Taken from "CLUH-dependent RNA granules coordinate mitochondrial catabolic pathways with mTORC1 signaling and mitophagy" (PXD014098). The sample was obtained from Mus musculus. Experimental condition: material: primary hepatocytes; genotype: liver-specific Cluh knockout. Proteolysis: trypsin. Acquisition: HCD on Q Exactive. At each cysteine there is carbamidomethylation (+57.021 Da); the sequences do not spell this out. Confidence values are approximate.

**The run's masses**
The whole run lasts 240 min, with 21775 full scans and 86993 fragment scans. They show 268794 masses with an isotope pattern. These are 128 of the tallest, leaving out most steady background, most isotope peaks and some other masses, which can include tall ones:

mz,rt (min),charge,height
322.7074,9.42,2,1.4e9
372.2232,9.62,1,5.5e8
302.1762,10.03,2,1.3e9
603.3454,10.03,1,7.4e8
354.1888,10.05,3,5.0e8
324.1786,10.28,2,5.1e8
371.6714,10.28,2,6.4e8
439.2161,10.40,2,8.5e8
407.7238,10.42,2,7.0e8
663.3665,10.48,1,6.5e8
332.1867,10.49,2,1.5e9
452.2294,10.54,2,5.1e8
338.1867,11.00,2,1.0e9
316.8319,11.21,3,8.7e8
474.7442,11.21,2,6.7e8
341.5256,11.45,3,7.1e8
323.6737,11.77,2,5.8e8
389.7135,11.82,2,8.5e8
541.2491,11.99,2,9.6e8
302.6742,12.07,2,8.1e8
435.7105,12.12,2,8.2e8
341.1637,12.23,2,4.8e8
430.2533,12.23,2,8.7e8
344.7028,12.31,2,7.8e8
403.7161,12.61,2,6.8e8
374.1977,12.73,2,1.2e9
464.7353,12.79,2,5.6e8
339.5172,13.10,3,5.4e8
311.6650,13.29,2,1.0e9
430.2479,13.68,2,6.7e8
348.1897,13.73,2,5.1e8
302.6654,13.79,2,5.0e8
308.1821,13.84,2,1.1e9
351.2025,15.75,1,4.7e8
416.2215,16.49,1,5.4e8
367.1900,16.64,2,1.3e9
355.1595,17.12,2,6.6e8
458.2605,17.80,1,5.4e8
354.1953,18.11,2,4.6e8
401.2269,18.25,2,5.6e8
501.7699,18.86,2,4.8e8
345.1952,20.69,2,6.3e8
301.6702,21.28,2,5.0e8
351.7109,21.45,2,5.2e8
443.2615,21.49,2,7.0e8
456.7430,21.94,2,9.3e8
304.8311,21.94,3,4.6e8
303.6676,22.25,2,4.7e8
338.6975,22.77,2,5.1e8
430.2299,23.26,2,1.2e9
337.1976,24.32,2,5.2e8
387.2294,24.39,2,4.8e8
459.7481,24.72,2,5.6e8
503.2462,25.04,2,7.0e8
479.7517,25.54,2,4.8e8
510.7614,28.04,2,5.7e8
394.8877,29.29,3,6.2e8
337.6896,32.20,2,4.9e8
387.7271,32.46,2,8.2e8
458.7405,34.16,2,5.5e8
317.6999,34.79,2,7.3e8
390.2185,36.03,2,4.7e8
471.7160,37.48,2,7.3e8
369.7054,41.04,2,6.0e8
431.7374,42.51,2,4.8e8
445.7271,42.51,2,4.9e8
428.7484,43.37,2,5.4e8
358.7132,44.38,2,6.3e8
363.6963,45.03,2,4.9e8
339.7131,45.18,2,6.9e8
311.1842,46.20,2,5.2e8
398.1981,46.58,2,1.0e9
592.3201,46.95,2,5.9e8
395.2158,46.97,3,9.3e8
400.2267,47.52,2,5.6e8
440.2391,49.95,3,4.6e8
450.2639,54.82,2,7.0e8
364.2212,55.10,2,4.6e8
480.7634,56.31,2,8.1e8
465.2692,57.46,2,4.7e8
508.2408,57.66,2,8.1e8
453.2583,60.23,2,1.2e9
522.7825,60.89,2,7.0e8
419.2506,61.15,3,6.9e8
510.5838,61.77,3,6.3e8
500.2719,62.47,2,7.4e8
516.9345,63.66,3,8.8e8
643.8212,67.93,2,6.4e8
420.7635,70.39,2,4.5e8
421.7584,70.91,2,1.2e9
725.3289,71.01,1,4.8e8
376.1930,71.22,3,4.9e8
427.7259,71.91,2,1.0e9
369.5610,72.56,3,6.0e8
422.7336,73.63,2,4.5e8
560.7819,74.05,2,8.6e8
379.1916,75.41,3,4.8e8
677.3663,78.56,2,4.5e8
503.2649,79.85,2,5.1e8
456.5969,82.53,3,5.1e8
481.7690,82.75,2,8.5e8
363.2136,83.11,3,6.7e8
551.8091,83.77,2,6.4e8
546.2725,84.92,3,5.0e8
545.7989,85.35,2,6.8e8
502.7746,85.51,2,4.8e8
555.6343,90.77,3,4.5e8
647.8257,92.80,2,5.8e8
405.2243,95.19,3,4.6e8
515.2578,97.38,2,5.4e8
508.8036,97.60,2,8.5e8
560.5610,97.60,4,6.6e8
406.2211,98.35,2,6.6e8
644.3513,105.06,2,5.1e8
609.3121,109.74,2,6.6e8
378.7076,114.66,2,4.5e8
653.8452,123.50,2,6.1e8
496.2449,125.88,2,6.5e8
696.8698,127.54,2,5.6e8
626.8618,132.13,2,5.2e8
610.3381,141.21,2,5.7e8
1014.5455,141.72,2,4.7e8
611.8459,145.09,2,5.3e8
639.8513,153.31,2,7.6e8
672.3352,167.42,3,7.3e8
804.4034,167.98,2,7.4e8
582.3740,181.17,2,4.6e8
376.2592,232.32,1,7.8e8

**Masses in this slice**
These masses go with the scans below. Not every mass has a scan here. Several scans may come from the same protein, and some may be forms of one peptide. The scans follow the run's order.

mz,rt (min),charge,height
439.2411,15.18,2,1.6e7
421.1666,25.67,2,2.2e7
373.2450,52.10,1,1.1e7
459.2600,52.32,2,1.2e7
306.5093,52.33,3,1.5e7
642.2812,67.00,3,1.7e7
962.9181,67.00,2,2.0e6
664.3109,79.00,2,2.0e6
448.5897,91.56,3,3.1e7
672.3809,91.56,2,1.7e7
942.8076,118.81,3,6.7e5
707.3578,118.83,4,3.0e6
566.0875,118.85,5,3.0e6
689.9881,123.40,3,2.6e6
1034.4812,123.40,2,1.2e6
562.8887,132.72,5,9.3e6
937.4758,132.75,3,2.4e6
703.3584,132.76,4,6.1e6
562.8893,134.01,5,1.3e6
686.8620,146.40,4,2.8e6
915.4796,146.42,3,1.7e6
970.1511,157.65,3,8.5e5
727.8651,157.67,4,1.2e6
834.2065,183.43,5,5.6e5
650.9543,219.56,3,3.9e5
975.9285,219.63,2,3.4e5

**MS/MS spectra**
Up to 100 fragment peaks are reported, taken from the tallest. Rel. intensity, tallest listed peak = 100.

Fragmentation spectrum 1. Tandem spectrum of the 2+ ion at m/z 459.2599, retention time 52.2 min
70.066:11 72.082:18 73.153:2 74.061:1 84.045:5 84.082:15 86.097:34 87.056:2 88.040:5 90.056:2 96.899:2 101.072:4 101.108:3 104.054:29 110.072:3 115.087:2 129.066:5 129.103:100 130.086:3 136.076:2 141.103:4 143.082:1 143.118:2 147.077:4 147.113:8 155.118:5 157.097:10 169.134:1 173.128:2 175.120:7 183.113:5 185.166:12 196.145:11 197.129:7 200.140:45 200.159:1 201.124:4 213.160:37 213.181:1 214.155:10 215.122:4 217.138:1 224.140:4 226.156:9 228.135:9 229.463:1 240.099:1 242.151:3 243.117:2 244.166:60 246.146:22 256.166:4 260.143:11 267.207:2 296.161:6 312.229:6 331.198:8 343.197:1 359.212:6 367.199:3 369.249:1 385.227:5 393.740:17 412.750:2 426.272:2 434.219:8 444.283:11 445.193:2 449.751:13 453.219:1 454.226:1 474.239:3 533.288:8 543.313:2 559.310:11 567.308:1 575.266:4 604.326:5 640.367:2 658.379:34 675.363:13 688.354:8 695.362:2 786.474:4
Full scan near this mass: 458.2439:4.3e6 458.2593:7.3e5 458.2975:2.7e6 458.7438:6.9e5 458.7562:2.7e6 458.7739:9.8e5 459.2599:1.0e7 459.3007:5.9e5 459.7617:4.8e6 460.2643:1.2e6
Rank 1: MKVDLSPK 0.99
From: Protein disulfide-isomerase A5 (Pdia5, Q921X9)
Peak labels: 70.066 is immonium P | 72.082 is immonium V | 84.082 is immonium K-17 | 86.097 is immonium L/I | 88.040 is immonium D | 101.108 is immonium K | 104.054 is immonium M | 129.103 is y1-18 | 130.086 is y1-17 | 147.113 is y1 | 226.156 is y2-18 | 243.117 is b2-17 | 244.166 is y2 | 260.143 is b2 | 331.198 is y3 | 343.197 is internal KVD | 359.212 is b3 | 385.227 is y7-17^2 | 393.740 is y7^2 | 426.272 is y4-18 | 444.283 is y4 | 474.239 is b4 | 559.310 is y5 | 640.367 is y6-18 | 658.379 is y6 | 786.474 is y7

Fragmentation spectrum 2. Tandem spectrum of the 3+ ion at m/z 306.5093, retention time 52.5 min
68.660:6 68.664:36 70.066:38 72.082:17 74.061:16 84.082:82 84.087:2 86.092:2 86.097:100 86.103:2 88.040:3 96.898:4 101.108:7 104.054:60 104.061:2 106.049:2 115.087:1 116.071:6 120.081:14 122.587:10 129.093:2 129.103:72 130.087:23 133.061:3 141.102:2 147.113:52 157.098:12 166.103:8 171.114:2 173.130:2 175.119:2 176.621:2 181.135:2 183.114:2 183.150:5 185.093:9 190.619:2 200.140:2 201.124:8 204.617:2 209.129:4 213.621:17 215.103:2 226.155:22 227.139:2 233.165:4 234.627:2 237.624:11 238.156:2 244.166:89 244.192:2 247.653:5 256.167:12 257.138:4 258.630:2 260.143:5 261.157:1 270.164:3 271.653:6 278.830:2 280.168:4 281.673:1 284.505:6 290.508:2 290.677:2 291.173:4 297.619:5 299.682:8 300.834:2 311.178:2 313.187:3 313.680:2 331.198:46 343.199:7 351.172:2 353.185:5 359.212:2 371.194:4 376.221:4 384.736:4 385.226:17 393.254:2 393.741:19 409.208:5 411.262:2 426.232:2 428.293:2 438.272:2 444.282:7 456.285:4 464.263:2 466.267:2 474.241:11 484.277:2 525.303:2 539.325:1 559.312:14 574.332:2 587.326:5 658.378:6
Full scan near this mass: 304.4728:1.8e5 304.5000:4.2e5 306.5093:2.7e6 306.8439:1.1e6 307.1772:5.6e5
The same neutral mass as scan 1, in a different charge state and at about the same time. The peaks in common include scan 1's b4, y1, y2, y3, y4, y5, y6 and y7^2.
Rank 1: MKVDLSPK 0.99
From: Protein disulfide-isomerase A5 (Pdia5, Q921X9)
Peak labels: 70.066 is immonium P | 72.082 is immonium V | 74.061 is y1^2 | 84.082 is immonium K-17 | 86.097 is immonium L/I | 88.040 is immonium D | 101.108 is immonium K | 104.054 is immonium M | 122.587 is y2^2 | 129.103 is y1-18 | 130.087 is y1-17 | 147.113 is y1 | 157.098 is y3-18^2 | 166.103 is y3^2 | 173.130 is internal LS-28 | 183.114 is internal LS-18 | 185.093 is internal SP | 201.124 is internal LS | 215.103 is internal VD | 226.155 is y2-18 | 227.139 is y2-17 | 237.624 is b4^2 | 244.166 is y2 | 260.143 is b2 | 300.834 is precursor-17^3 | 313.187 is y3-18 | 331.198 is y3 | 343.199 is internal KVD | 359.212 is b3 | 384.736 is y7-18^2 | 385.226 is y7-17^2 | 393.741 is y7^2 | 444.282 is y4 | 456.285 is internal KVDL | 474.241 is b4 | 559.312 is y5 | 587.326 is b5 | 658.378 is y6

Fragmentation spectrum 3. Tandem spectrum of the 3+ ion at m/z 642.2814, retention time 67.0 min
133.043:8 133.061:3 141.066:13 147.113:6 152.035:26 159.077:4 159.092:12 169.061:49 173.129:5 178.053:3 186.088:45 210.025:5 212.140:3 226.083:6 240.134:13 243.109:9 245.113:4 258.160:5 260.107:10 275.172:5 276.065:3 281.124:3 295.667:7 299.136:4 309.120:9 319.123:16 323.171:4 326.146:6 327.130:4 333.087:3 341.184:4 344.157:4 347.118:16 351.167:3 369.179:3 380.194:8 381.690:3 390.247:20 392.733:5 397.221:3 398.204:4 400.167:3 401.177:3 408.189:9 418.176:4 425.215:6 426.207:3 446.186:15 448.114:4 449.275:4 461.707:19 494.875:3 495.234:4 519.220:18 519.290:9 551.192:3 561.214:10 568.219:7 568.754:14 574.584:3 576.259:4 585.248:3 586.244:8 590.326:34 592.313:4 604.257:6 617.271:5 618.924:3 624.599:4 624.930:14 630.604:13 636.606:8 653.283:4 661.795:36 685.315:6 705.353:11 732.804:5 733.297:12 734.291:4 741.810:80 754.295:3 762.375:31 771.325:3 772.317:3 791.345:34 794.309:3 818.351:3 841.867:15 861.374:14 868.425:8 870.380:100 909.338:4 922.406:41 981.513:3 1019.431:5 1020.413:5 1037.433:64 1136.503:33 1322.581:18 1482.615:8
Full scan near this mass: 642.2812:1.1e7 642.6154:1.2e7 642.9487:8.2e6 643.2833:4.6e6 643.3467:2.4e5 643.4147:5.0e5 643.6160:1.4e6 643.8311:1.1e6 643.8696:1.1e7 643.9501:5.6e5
Rank 1: GQGTVCWVDCGDAESRK 0.99
From: Protein disulfide-isomerase A5 (Pdia5, Q921X9)
Peak labels: 133.043 is immonium C(cam) | 141.066 is internal GT-18 | 147.113 is y1 | 159.077 is internal GT | 159.092 is immonium W | 169.061 is b2-17 | 186.088 is b2 | 226.083 is b3-17 | 243.109 is b3 | 260.107 is internal VC | 276.065 is internal DC | 295.667 is y5^2 | 319.123 is internal CW-28 | 326.146 is b4-18 | 327.130 is b4-17 | 333.087 is internal DCG | 344.157 is b4 | 347.118 is internal CW | 381.690 is y7^2 | 390.247 is y3 | 418.176 is internal GTVC | 425.215 is b5-18 | 446.186 is internal VCW | 448.114 is internal DCGD | 461.707 is y8^2 | 519.220 is y9^2 | 519.290 is y4 | 561.214 is internal CWVD | 568.754 is y10^2 | 585.248 is b6-18 | 590.326 is y5 | 636.606 is precursor-17^3 | 653.283 is y11-17^2 | 661.795 is y11^2 | 705.353 is y6 | 732.804 is y12-18^2 | 733.297 is y12-17^2 | 741.810 is y12^2 | 762.375 is y7 | 771.325 is b7-18 | 772.317 is b7-17 | 791.345 is y13^2 | 841.867 is y14^2 | 861.374 is y15-18^2 | 870.380 is y15^2 | 922.406 is y8 | 1019.431 is y9-18 | 1020.413 is y9-17 | 1037.433 is y9 | 1136.503 is y10 | 1322.581 is y11 | 1482.615 is y12

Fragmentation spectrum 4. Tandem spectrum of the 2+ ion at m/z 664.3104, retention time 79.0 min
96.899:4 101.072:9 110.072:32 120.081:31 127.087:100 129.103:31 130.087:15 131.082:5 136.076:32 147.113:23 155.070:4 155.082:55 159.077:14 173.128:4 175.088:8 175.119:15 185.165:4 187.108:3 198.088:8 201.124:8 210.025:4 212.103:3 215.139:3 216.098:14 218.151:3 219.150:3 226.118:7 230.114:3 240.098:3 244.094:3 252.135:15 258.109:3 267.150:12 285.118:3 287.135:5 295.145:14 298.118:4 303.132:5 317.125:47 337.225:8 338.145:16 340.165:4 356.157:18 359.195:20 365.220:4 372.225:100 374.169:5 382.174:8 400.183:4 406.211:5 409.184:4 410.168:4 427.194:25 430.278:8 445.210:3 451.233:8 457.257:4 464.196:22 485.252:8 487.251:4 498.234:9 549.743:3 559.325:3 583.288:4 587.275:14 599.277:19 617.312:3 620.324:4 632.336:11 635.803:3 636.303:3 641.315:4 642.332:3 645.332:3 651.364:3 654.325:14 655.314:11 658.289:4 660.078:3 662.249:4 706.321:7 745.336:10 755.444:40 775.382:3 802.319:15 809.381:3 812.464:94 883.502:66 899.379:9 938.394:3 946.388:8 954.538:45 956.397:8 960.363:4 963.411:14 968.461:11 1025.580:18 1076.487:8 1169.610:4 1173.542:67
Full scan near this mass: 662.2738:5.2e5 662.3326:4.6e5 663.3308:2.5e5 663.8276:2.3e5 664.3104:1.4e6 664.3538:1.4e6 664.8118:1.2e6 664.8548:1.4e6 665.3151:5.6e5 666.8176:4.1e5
Rank 1: GPPLW[Dioxidation]EEDPGAK 0.90
From: Protein disulfide-isomerase A5 (Pdia5, Q921X9)
Peak labels: 127.087 is a2 | 129.103 is y1-18 | 130.087 is y1-17 | 147.113 is y1 | 155.082 is b2 | 201.124 is y2-17 | 218.151 is y2 | 226.118 is internal PGA | 252.135 is b3 | 337.225 is a4 | 365.220 is b4 | 372.225 is y4 | 487.251 is y5 | 583.288 is b5 | 587.275 is y10^2 | 599.277 is y6-17 | 635.803 is y11^2 | 636.303 is y11^2 isotope | 655.314 is precursor-18^2 | 745.336 is y7 | 938.394 is b8-18 | 946.388 is y8-17 | 956.397 is b8 | 963.411 is y8 | 1076.487 is y9 | 1173.542 is y10

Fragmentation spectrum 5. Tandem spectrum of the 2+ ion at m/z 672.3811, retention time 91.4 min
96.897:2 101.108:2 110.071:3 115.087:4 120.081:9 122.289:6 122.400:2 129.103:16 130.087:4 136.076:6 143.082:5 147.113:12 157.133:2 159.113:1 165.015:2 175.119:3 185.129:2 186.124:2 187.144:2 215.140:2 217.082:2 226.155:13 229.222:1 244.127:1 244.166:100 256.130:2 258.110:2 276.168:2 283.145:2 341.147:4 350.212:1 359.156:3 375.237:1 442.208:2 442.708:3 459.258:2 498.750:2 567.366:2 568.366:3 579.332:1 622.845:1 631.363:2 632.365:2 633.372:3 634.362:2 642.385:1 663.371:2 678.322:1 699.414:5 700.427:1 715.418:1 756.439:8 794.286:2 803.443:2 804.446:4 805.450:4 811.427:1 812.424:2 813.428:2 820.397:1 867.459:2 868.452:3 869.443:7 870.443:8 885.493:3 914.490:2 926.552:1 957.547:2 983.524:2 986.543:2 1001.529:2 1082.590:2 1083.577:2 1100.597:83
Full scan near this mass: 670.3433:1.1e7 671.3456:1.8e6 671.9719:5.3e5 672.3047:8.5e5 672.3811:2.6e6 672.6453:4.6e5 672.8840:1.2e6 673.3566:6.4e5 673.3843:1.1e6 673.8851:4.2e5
Rank 1: VSSLIERISDPK 0.99
From: Protein disulfide-isomerase A5 (Pdia5, Q921X9)
Peak labels: 101.108 is immonium K | 129.103 is y1-18 | 130.087 is y1-17 | 147.113 is y1 | 159.113 is a2 | 226.155 is y2-18 | 244.166 is y2 | 256.130 is b3-18 | 579.332 is y10^2 | 622.845 is y11^2 | 663.371 is precursor-18^2 | 715.418 is y6 | 957.547 is y8 | 1082.590 is b10-18 | 1083.577 is b10-17 | 1100.597 is b10

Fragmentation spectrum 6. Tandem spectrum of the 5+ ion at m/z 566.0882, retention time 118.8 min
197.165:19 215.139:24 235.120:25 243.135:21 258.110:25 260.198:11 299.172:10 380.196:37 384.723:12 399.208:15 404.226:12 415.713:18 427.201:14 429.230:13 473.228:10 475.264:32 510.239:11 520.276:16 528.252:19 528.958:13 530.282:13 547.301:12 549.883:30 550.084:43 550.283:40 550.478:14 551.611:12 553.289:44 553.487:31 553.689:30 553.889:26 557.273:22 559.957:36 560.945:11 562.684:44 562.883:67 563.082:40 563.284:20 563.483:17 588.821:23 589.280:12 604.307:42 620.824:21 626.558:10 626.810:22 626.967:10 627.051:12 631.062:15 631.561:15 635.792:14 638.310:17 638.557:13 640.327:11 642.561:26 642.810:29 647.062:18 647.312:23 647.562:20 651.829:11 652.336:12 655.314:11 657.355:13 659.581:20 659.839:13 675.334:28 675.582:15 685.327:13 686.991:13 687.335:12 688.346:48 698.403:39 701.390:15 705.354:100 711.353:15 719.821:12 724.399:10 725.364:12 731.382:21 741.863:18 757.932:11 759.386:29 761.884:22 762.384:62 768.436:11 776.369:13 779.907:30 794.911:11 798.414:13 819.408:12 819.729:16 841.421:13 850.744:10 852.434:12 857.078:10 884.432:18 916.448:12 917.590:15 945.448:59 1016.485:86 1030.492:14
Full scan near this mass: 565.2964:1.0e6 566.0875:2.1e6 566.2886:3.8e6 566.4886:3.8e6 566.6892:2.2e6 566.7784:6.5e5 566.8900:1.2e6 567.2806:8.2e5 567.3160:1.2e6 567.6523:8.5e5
Rank 1: KIELFHYQDGAFHM[Oxidation]QYDRAVTLK 0.90
From: Protein disulfide-isomerase A5 (Pdia5, Q921X9)
Peak labels: 260.198 is y2 | 384.723 is b6^2 | 530.282 is b8^2 | 547.301 is y9^2 | 551.611 is y14^3 | 553.289 is precursor-64^5 | 553.487 is precursor-64^5 isotope | 553.689 is precursor-64^5 2nd isotope | 553.889 is precursor-64^5 3rd isotope | 562.684 is precursor-17^5 | 562.883 is precursor-17^5 isotope | 563.082 is precursor-17^5 2nd isotope | 563.284 is precursor-17^5 3rd isotope | 588.821 is y10-64^2 | 620.824 is y10^2 | 642.810 is b11-18^2 | 651.829 is b11^2 | 652.336 is b11^2 isotope | 686.991 is y17^3 | 725.364 is b12^2 | 768.436 is b6 | 798.414 is y13^2 | 819.408 is y20^3 | 852.434 is y15-64^2 | 884.432 is y15^2

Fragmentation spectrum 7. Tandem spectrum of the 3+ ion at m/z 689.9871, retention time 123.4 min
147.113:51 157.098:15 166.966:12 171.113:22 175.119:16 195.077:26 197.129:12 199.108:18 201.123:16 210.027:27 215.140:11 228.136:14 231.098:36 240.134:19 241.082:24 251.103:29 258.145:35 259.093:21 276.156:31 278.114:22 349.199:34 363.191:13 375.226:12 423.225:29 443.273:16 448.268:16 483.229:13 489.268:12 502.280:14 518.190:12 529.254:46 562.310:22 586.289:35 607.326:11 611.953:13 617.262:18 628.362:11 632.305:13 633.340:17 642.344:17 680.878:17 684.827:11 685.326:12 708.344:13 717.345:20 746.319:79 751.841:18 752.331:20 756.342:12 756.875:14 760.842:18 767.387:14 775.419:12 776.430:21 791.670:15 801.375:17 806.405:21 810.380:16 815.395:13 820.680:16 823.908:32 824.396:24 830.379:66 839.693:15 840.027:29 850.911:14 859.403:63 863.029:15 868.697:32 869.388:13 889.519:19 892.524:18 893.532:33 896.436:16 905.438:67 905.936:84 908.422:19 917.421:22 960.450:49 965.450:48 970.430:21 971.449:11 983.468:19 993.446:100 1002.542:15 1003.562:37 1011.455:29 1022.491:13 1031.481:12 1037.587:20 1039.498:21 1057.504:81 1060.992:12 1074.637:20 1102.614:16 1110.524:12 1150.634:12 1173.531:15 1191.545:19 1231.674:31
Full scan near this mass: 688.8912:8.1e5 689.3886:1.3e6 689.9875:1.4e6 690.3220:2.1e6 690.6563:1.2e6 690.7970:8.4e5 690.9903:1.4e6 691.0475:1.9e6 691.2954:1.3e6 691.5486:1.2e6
Rank 1: EEYNVRGYPTICYFEK 0.99
From: Protein disulfide-isomerase A5 (Pdia5, Q921X9)
Peak labels: 147.113 is y1 | 171.113 is internal PT-28 | 197.129 is internal TI-18 | 199.108 is internal PT | 215.140 is internal TI | 231.098 is a2 | 241.082 is b2-18 | 258.145 is y2-18 | 259.093 is b2 | 276.156 is y2 | 278.114 is internal YN | 423.225 is y3 | 518.190 is b4-18 | 529.254 is y8^2 | 586.289 is y4 | 617.262 is b5-18 | 708.344 is y11-18^2 | 717.345 is y11^2 | 746.319 is y5 | 815.395 is y13-17^2 | 823.908 is y13^2 | 830.379 is b7-18 | 859.403 is y6 | 896.436 is y14-18^2 | 905.438 is y14^2 | 905.936 is y14^2 isotope | 960.450 is y7 | 993.446 is b8-18 | 1011.455 is b8 | 1039.498 is y8-18 | 1057.504 is y8 | 1191.545 is b10-18

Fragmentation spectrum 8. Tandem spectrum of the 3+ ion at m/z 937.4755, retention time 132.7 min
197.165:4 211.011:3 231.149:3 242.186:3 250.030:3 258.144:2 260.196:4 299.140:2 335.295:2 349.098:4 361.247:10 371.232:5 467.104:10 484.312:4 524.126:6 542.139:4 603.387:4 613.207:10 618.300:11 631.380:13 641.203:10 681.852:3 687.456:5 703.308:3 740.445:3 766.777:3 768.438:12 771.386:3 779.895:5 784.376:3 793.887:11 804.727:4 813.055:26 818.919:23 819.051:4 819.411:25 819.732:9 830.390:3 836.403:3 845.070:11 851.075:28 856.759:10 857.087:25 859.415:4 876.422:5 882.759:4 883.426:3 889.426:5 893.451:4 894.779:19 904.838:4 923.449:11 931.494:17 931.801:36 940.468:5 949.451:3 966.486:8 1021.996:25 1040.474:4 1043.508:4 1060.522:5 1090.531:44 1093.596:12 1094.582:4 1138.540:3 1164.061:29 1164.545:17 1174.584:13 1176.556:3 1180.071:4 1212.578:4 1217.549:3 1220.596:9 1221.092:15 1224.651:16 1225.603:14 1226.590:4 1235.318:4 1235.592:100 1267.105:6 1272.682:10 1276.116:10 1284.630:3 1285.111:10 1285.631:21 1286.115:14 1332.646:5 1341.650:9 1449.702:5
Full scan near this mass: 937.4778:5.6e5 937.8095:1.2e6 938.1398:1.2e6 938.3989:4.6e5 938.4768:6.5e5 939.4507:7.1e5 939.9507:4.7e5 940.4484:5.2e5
Compared with scan 6, this peptide measures about 16.00 Da lighter. The peaks in common include scan 6's b6 and y2. Moved by the same mass, divided by the ion's charge: scan 6's y15^2 to 876.422.
Rank 1: KIELFHYQDGAFHMQYDRAVTLK 0.99
From: Protein disulfide-isomerase A5 (Pdia5, Q921X9)
Peak labels: 242.186 is b2 | 260.196 is y2 | 361.247 is y3 | 371.232 is b3 | 484.312 is b4 | 603.387 is a5 | 631.380 is b5 | 687.456 is y6 | 740.445 is a6 | 768.438 is b6 | 793.887 is b13^2 | 818.919 is y14^2 | 857.087 is y21^3 | 859.415 is b14^2 | 876.422 is y15^2 | 894.779 is y22^3 | 923.449 is b15^2 | 931.494 is b7 | 931.801 is precursor-17^3 | 940.468 is y16^2 | 1021.996 is y17^2 | 1090.531 is y18^2 | 1093.596 is y9 | 1164.061 is y19^2 | 1174.584 is b9 | 1220.596 is y20^2 | 1221.092 is y20^2 isotope | 1224.651 is y10 | 1225.603 is b20^2 | 1267.105 is b21-18^2 | 1276.116 is b21^2 | 1284.630 is b11-18 | 1285.111 is y21^2 | 1285.631 is b11-17 | 1332.646 is b22^2 | 1341.650 is y22^2 | 1449.702 is b12

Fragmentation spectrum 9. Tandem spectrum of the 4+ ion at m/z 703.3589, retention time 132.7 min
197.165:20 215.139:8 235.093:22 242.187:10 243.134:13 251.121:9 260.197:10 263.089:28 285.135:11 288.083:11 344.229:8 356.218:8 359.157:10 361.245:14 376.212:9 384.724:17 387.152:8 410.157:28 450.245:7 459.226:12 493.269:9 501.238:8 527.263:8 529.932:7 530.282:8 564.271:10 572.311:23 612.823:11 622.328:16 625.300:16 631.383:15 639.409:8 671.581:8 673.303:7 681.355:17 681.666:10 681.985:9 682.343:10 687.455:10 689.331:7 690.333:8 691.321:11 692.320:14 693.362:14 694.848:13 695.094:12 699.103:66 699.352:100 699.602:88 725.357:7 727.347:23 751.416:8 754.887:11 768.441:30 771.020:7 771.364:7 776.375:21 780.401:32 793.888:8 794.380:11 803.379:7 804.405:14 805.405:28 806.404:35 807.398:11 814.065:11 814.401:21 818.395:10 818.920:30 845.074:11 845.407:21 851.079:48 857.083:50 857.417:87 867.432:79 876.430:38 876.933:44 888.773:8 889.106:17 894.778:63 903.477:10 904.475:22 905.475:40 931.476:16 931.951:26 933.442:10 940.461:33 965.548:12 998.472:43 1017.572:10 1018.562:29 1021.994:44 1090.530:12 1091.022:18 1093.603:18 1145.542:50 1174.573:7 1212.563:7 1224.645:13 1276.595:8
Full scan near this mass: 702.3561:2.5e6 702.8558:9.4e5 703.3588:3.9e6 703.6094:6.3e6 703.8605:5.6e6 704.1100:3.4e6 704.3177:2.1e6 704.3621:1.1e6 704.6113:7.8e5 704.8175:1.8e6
Same neutral mass as scan 8, at another charge and at about the same time. The peaks in common include scan 8's y10, y14^2, y15^2, y16^2, y17^2, y18^2, y21^3 and y22^3.
Rank 1: KIELFHYQDGAFHMQYDRAVTLK 0.99
From: Protein disulfide-isomerase A5 (Pdia5, Q921X9)
Peak labels: 215.139 is internal TL | 242.187 is b2 | 243.134 is internal IE | 260.197 is y2 | 285.135 is internal FH | 344.229 is y6^2 | 356.218 is internal IEL | 361.245 is y3 | 376.212 is b6-17^2 | 384.724 is b6^2 | 527.263 is internal ELFH | 530.282 is b8^2 | 612.823 is y10^2 | 631.383 is b5 | 681.355 is y11^2 | 681.666 is y17^3 | 687.455 is y6 | 699.103 is precursor-17^4 | 699.352 is precursor-17^4 isotope | 699.602 is precursor-17^4 2nd isotope | 725.357 is b12^2 | 727.347 is y18^3 | 751.416 is b6-17 | 754.887 is y12^2 | 768.441 is b6 | 776.375 is y19^3 | 793.888 is b13^2 | 814.065 is y20^3 | 814.401 is y20^3 isotope | 818.920 is y14^2 | 851.079 is b21^3 | 857.083 is y21^3 | 857.417 is y21^3 isotope | 867.432 is y15-18^2 | 876.430 is y15^2 | 876.933 is y15^2 isotope | 888.773 is b22^3 | 889.106 is b22^3 isotope | 894.778 is y22^3 | 931.951 is y16-17^2 | 940.461 is y16^2 | 965.548 is y8 | 1021.994 is y17^2 | 1090.530 is y18^2 | 1091.022 is y18^2 isotope | 1093.603 is y9 | 1224.645 is y10 | 1276.595 is y21-17^2

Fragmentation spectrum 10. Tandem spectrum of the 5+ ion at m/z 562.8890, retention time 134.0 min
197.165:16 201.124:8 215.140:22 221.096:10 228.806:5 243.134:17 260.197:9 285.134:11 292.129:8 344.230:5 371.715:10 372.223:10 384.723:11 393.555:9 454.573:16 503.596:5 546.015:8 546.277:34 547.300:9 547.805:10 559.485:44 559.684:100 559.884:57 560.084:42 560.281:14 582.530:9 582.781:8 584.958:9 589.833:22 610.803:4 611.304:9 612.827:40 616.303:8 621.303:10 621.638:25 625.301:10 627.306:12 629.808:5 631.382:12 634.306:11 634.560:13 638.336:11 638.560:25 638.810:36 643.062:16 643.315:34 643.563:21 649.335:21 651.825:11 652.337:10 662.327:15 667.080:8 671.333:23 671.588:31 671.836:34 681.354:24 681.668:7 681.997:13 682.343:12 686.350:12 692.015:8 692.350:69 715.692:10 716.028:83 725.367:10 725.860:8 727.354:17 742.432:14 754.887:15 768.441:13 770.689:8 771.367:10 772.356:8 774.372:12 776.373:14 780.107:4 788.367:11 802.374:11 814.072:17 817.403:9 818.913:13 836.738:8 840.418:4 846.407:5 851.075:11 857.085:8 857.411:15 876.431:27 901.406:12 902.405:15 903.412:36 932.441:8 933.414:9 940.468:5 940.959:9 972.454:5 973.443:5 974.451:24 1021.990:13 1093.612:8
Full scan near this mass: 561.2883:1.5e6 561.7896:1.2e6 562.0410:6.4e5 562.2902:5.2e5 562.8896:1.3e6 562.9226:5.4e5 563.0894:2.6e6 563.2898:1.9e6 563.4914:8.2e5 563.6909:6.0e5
The same neutral mass as scan 9, in a different charge state. The peaks in common include scan 9's y15^2, y16^2, y17^2, y17^3, y18^3, y19^3, y20^3 and y21^3.
Rank 1: KIELFHYQDGAFHMQYDRAVTLK 0.99
From: Protein disulfide-isomerase A5 (Pdia5, Q921X9)
Peak labels: 260.197 is y2 | 344.230 is y6^2 | 384.723 is b6^2 | 454.573 is y11^3 | 503.596 is y12^3 | 546.277 is y14^3 | 547.300 is y9^2 | 547.805 is y9^2 isotope | 559.485 is precursor-17^5 | 559.684 is precursor-17^5 isotope | 559.884 is precursor-17^5 2nd isotope | 560.084 is precursor-17^5 3rd isotope | 612.827 is y10^2 | 616.303 is b10^2 | 627.306 is y16^3 | 631.382 is b5 | 643.315 is b11-17^2 | 651.825 is b11^2 | 681.354 is y11^2 | 681.668 is y17^3 | 681.997 is y17^3 isotope | 725.367 is b12^2 | 727.354 is y18^3 | 754.887 is y12^2 | 768.441 is b6 | 776.373 is y19^3 | 814.072 is y20^3 | 817.403 is b20^3 | 818.913 is y14^2 | 851.075 is b21^3 | 857.085 is y21^3 | 876.431 is y15^2 | 940.468 is y16^2 | 1021.990 is y17^2 | 1093.612 is y9

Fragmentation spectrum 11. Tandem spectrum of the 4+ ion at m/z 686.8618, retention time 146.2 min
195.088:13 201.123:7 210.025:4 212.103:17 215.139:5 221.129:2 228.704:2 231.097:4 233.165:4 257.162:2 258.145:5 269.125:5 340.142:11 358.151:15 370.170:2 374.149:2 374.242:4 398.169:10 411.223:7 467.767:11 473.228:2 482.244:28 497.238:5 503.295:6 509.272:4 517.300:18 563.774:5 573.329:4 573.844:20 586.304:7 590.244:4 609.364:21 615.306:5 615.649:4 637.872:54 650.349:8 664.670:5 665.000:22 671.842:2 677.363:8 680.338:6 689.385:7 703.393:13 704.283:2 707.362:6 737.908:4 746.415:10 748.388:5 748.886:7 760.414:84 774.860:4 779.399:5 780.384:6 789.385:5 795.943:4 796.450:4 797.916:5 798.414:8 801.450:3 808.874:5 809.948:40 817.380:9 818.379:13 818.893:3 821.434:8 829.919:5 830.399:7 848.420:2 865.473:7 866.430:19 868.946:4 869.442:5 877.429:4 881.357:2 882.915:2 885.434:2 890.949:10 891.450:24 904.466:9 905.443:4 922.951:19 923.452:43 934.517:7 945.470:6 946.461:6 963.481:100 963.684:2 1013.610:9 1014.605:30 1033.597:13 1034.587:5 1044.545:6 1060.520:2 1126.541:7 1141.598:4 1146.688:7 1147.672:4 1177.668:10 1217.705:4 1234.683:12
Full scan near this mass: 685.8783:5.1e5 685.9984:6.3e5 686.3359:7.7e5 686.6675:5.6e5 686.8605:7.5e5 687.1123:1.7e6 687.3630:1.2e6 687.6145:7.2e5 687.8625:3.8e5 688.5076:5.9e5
Rank 1: AATQVRGHIVLAGMNVYPSEFENIK 0.99
From: Protein disulfide-isomerase A5 (Pdia5, Q921X9)
Peak labels: 195.088 is internal GH | 374.149 is internal AGMN | 374.242 is y3 | 411.223 is b8^2 | 467.767 is b9^2 | 473.228 is y8-18^2 | 482.244 is y8^2 | 517.300 is b10^2 | 563.774 is y9^2 | 573.844 is b11^2 | 590.244 is internal PSEFE | 609.364 is b12^2 | 637.872 is b13^2 | 650.349 is y5 | 703.393 is b14^2 | 760.414 is b15^2 | 779.399 is y6 | 809.948 is b16^2 | 821.434 is b8 | 848.420 is y7-18 | 866.430 is y7 | 934.517 is b9 | 945.470 is y8-18 | 946.461 is y8-17 | 963.481 is y8 | 1033.597 is b10 | 1126.541 is y9 | 1146.688 is b11 | 1217.705 is b12

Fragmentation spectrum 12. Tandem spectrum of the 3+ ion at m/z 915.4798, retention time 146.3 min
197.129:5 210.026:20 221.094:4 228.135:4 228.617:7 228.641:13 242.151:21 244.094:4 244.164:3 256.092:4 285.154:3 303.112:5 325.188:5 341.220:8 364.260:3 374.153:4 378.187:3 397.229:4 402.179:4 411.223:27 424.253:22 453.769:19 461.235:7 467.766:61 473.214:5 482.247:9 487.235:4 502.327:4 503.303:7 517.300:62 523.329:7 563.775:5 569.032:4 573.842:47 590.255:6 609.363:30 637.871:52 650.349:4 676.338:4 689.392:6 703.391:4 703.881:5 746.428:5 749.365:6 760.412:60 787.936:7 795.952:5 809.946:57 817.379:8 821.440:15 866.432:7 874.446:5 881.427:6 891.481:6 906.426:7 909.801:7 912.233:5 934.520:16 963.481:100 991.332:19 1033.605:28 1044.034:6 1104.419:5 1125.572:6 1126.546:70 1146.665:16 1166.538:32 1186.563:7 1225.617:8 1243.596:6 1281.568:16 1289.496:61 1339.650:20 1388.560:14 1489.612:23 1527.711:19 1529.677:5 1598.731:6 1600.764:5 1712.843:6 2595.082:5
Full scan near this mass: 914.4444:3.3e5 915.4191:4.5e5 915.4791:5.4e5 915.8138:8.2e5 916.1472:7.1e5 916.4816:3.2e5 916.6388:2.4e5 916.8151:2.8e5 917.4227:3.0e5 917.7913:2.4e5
Same neutral mass as scan 11, at another charge and at about the same time. Shared peaks include scan 11's b15^2, b16^2, y5, y7, y8, y8^2, y9 and y9^2.
Rank 1: AATQVRGHIVLAGMNVYPSEFENIK 0.99
From: Protein disulfide-isomerase A5 (Pdia5, Q921X9)
Peak labels: 228.135 is internal QV | 242.151 is internal LAG | 244.094 is internal EN | 303.112 is internal GMN | 341.220 is internal VLAG | 374.153 is internal AGMN | 402.179 is internal GMNV | 411.223 is b8^2 | 467.766 is b9^2 | 482.247 is y8^2 | 517.300 is b10^2 | 563.775 is y9^2 | 573.842 is b11^2 | 609.363 is b12^2 | 637.871 is b13^2 | 650.349 is y5 | 703.391 is b14^2 | 760.412 is b15^2 | 809.946 is b16^2 | 821.440 is b8 | 866.432 is y7 | 891.481 is b17^2 | 909.801 is precursor-17^3 | 934.520 is b9 | 963.481 is y8 | 1126.546 is y9 | 1146.665 is b11 | 1225.617 is y10 | 1339.650 is y11 | 1527.711 is y13

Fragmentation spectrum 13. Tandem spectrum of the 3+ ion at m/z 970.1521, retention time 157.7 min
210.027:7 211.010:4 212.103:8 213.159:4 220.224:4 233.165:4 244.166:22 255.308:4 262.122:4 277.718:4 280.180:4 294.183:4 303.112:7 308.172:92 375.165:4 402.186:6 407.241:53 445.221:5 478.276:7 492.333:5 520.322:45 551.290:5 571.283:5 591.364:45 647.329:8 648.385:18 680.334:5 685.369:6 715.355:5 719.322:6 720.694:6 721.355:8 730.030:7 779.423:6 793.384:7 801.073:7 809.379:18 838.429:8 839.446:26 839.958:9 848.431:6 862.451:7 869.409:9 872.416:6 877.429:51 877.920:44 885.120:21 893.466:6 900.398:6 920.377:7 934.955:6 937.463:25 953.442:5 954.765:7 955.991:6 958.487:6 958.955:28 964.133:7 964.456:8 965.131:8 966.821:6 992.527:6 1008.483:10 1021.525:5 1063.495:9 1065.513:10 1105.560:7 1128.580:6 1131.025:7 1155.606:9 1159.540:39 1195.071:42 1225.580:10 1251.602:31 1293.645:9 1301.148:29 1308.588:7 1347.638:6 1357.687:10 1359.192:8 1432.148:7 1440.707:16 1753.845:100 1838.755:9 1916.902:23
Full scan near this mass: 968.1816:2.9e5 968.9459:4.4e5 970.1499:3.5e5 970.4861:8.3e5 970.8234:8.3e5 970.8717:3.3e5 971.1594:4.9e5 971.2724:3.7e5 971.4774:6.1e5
Rank 1: GHIVLAGMNVYPSEFENIKEEYNVR 0.99
From: Protein disulfide-isomerase A5 (Pdia5, Q921X9)
Peak labels: 213.159 is internal IV | 280.180 is a3 | 303.112 is internal GMN | 308.172 is b3 | 407.241 is b4 | 492.333 is a5 | 520.322 is b5 | 551.290 is y4 | 591.364 is b6 | 647.329 is y10^2 | 648.385 is b7 | 680.334 is y5 | 779.423 is b8 | 809.379 is y6 | 877.429 is y14^2 | 893.466 is b9 | 937.463 is y7 | 958.955 is y15^2 | 964.133 is precursor-18^3 | 964.456 is precursor-17^3 | 992.527 is b10 | 1008.483 is y16^2 | 1065.513 is y17^2 | 1131.025 is y18^2 | 1155.606 is b11 | 1159.540 is y19^2 | 1195.071 is y20^2 | 1251.602 is y21^2 | 1293.645 is y10 | 1301.148 is y22^2 | 1357.687 is y23^2 | 1440.707 is y11 | 1753.845 is y14 | 1916.902 is y15

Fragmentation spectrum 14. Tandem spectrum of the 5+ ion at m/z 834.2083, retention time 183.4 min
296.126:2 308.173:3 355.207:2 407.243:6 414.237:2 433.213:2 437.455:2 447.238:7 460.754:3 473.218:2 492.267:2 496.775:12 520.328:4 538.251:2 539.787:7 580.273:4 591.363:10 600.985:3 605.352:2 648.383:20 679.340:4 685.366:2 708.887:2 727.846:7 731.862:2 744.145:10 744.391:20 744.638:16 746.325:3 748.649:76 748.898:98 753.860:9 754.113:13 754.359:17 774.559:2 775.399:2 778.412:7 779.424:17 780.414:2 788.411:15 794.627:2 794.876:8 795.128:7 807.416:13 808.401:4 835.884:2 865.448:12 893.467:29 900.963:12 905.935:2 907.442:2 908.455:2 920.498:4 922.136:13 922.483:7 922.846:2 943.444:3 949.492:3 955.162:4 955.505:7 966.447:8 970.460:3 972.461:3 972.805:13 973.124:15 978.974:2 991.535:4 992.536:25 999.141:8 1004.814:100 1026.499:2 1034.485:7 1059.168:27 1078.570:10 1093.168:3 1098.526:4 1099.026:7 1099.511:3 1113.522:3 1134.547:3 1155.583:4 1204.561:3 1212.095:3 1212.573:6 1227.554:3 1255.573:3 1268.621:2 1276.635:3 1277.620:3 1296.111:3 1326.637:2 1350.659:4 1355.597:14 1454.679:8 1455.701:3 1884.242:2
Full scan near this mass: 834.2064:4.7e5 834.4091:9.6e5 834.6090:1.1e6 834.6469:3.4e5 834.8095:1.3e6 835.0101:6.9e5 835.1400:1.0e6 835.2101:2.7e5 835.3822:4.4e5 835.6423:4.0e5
Relative to scan 13, the neutral mass is about 1258.57 Da heavier. Shared peaks include that scan's b4, b5, b6, b7, b8, b9, b10 and b11. Moved by the same mass, divided by the ion's charge: that scan's y10^2 to 1276.635 (y20^2 here).
Rank 1: GHIVLAGMNVYPSEFENIKEEYNVRGYPTICYFEK 0.90
From: Protein disulfide-isomerase A5 (Pdia5, Q921X9)
Peak labels: 308.173 is b3 | 407.243 is b4 | 447.238 is b9^2 | 496.775 is b10^2 | 520.328 is b5 | 591.363 is b6 | 648.383 is b7 | 746.325 is y5 | 779.424 is b8 | 808.401 is b15^2 | 893.467 is b9 | 943.444 is y22^3 | 972.461 is y23^3 | 992.536 is b10 | 1004.814 is y24^3 | 1034.485 is y16^2 | 1059.168 is y25^3 | 1098.526 is y17^2 | 1099.026 is y17^2 isotope | 1155.583 is b11 | 1212.095 is y19^2 | 1276.635 is y20^2

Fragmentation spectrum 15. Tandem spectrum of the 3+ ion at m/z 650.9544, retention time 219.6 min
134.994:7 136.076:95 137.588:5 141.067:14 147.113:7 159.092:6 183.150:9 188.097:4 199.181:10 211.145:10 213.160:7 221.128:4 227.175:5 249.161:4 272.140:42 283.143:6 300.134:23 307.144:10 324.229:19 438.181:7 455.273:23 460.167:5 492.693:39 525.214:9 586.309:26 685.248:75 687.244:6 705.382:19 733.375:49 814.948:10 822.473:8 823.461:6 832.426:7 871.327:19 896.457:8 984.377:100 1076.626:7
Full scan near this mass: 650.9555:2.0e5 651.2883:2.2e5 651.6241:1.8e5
Rank 1: PLLMMFYAP[Oxidation]WCSMCK 0.90 / PLLMMFYAPW[Oxidation]CSMCK 0.10
The fragments leave the site open.
From: Protein disulfide-isomerase A5 (Pdia5, Q921X9)
Peak labels for the first candidate: 136.076 is immonium Y | 147.113 is y1 | 159.092 is immonium W | 183.150 is a2 | 199.181 is internal LL-28 | 211.145 is b2 | 227.175 is internal LL | 272.140 is internal P[Oxidation]W-28 | 300.134 is internal P[Oxidation]W | 307.144 is y2 | 324.229 is b3 | 438.181 is y3 | 455.273 is b4 | 460.167 is internal P[Oxidation]WC | 492.693 is y7^2 | 525.214 is y4 | 586.309 is b5 | 685.248 is y5 | 705.382 is a6 | 733.375 is b6 | 871.327 is y6 | 984.377 is y7

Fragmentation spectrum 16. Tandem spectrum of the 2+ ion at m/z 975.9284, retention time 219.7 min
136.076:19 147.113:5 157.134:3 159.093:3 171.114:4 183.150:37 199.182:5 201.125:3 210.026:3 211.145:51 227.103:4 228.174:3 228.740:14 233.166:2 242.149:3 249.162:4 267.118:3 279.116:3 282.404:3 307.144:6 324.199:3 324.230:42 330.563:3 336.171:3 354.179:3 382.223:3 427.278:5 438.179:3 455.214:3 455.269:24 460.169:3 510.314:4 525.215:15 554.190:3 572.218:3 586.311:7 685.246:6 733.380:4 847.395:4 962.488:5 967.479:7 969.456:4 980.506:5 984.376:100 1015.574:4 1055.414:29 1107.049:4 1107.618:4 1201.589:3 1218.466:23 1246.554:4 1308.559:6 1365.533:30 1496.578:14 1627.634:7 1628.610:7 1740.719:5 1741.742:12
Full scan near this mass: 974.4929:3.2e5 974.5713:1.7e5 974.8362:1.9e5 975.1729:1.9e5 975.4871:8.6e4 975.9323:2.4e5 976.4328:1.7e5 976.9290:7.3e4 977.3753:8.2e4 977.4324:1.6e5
Same neutral mass as scan 15, at another charge and at about the same time. A modification may sit on another residue here, which would move the fragments between the two sites. The peaks in common include scan 15's b5, b6, y1, y2, y3, y4, y5 and y7.
Rank 1: PLLMMFYAPW[Oxidation]CSMCK 0.85 / PLLMMFYAP[Oxidation]WCSMCK 0.10
The fragments leave the site open.
From: Protein disulfide-isomerase A5 (Pdia5, Q921X9)
Peak labels for the first candidate: 136.076 is immonium Y | 147.113 is y1 | 159.093 is immonium W | 183.150 is a2 | 211.145 is b2 | 279.116 is internal MF | 307.144 is y2 | 324.230 is b3 | 427.278 is a4 | 438.179 is y3 | 455.269 is b4 | 460.169 is internal PW[Oxidation]C | 525.215 is y4 | 586.311 is b5 | 685.246 is y5 | 733.380 is b6 | 967.479 is b8 | 984.376 is y7 | 1055.414 is y8 | 1218.466 is y9 | 1365.533 is y10 | 1496.578 is y11 | 1627.634 is y12 | 1740.719 is y13

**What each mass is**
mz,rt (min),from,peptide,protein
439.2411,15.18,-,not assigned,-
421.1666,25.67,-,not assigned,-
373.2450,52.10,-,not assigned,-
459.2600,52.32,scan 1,MKVDLSPK,Pdia5
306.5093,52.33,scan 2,MKVDLSPK,Pdia5
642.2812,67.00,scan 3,GQGTVCWVDCGDAESRK,Pdia5
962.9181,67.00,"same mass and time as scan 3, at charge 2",GQGTVCWVDCGDAESRK,Pdia5
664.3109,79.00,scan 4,GPPLW[Dioxidation]EEDPGAK,Pdia5
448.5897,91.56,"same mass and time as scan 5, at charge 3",VSSLIERISDPK,Pdia5
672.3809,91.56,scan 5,VSSLIERISDPK,Pdia5
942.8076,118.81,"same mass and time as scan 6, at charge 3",KIELFHYQDGAFHM[Oxidation]QYDRAVTLK,Pdia5
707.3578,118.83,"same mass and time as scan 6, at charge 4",KIELFHYQDGAFHM[Oxidation]QYDRAVTLK,Pdia5
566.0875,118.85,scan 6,KIELFHYQDGAFHM[Oxidation]QYDRAVTLK,Pdia5
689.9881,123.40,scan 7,EEYNVRGYPTICYFEK,Pdia5
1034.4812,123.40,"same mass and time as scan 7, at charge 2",EEYNVRGYPTICYFEK,Pdia5
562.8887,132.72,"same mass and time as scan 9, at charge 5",KIELFHYQDGAFHMQYDRAVTLK,Pdia5
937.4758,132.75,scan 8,KIELFHYQDGAFHMQYDRAVTLK,Pdia5
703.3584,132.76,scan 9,KIELFHYQDGAFHMQYDRAVTLK,Pdia5
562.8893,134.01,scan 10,KIELFHYQDGAFHMQYDRAVTLK,Pdia5
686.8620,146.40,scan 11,AATQVRGHIVLAGMNVYPSEFENIK,Pdia5
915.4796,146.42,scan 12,AATQVRGHIVLAGMNVYPSEFENIK,Pdia5
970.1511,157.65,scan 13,GHIVLAGMNVYPSEFENIKEEYNVR,Pdia5
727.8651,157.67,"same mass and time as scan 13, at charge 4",GHIVLAGMNVYPSEFENIKEEYNVR,Pdia5
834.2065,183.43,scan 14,GHIVLAGMNVYPSEFENIKEEYNVRGYPTICYFEK,Pdia5
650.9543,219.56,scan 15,PLLMMFYAP[Oxidation]WCSMCK (site uncertain),Pdia5
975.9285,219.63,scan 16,PLLMMFYAPW[Oxidation]CSMCK (site uncertain),Pdia5

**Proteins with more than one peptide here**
- Scans 1, 2, 3, 4, 5, 6, 7, 8, 9, 10, 11, 12, 13, 14, 15 and 16: 10 peptides of Protein disulfide-isomerase A5 (Pdia5, Q921X9). These scans cover residues 24-35, 74-90, 95-102, 105-127, 138-149, 170-184 and 193-233 of its 517 residues.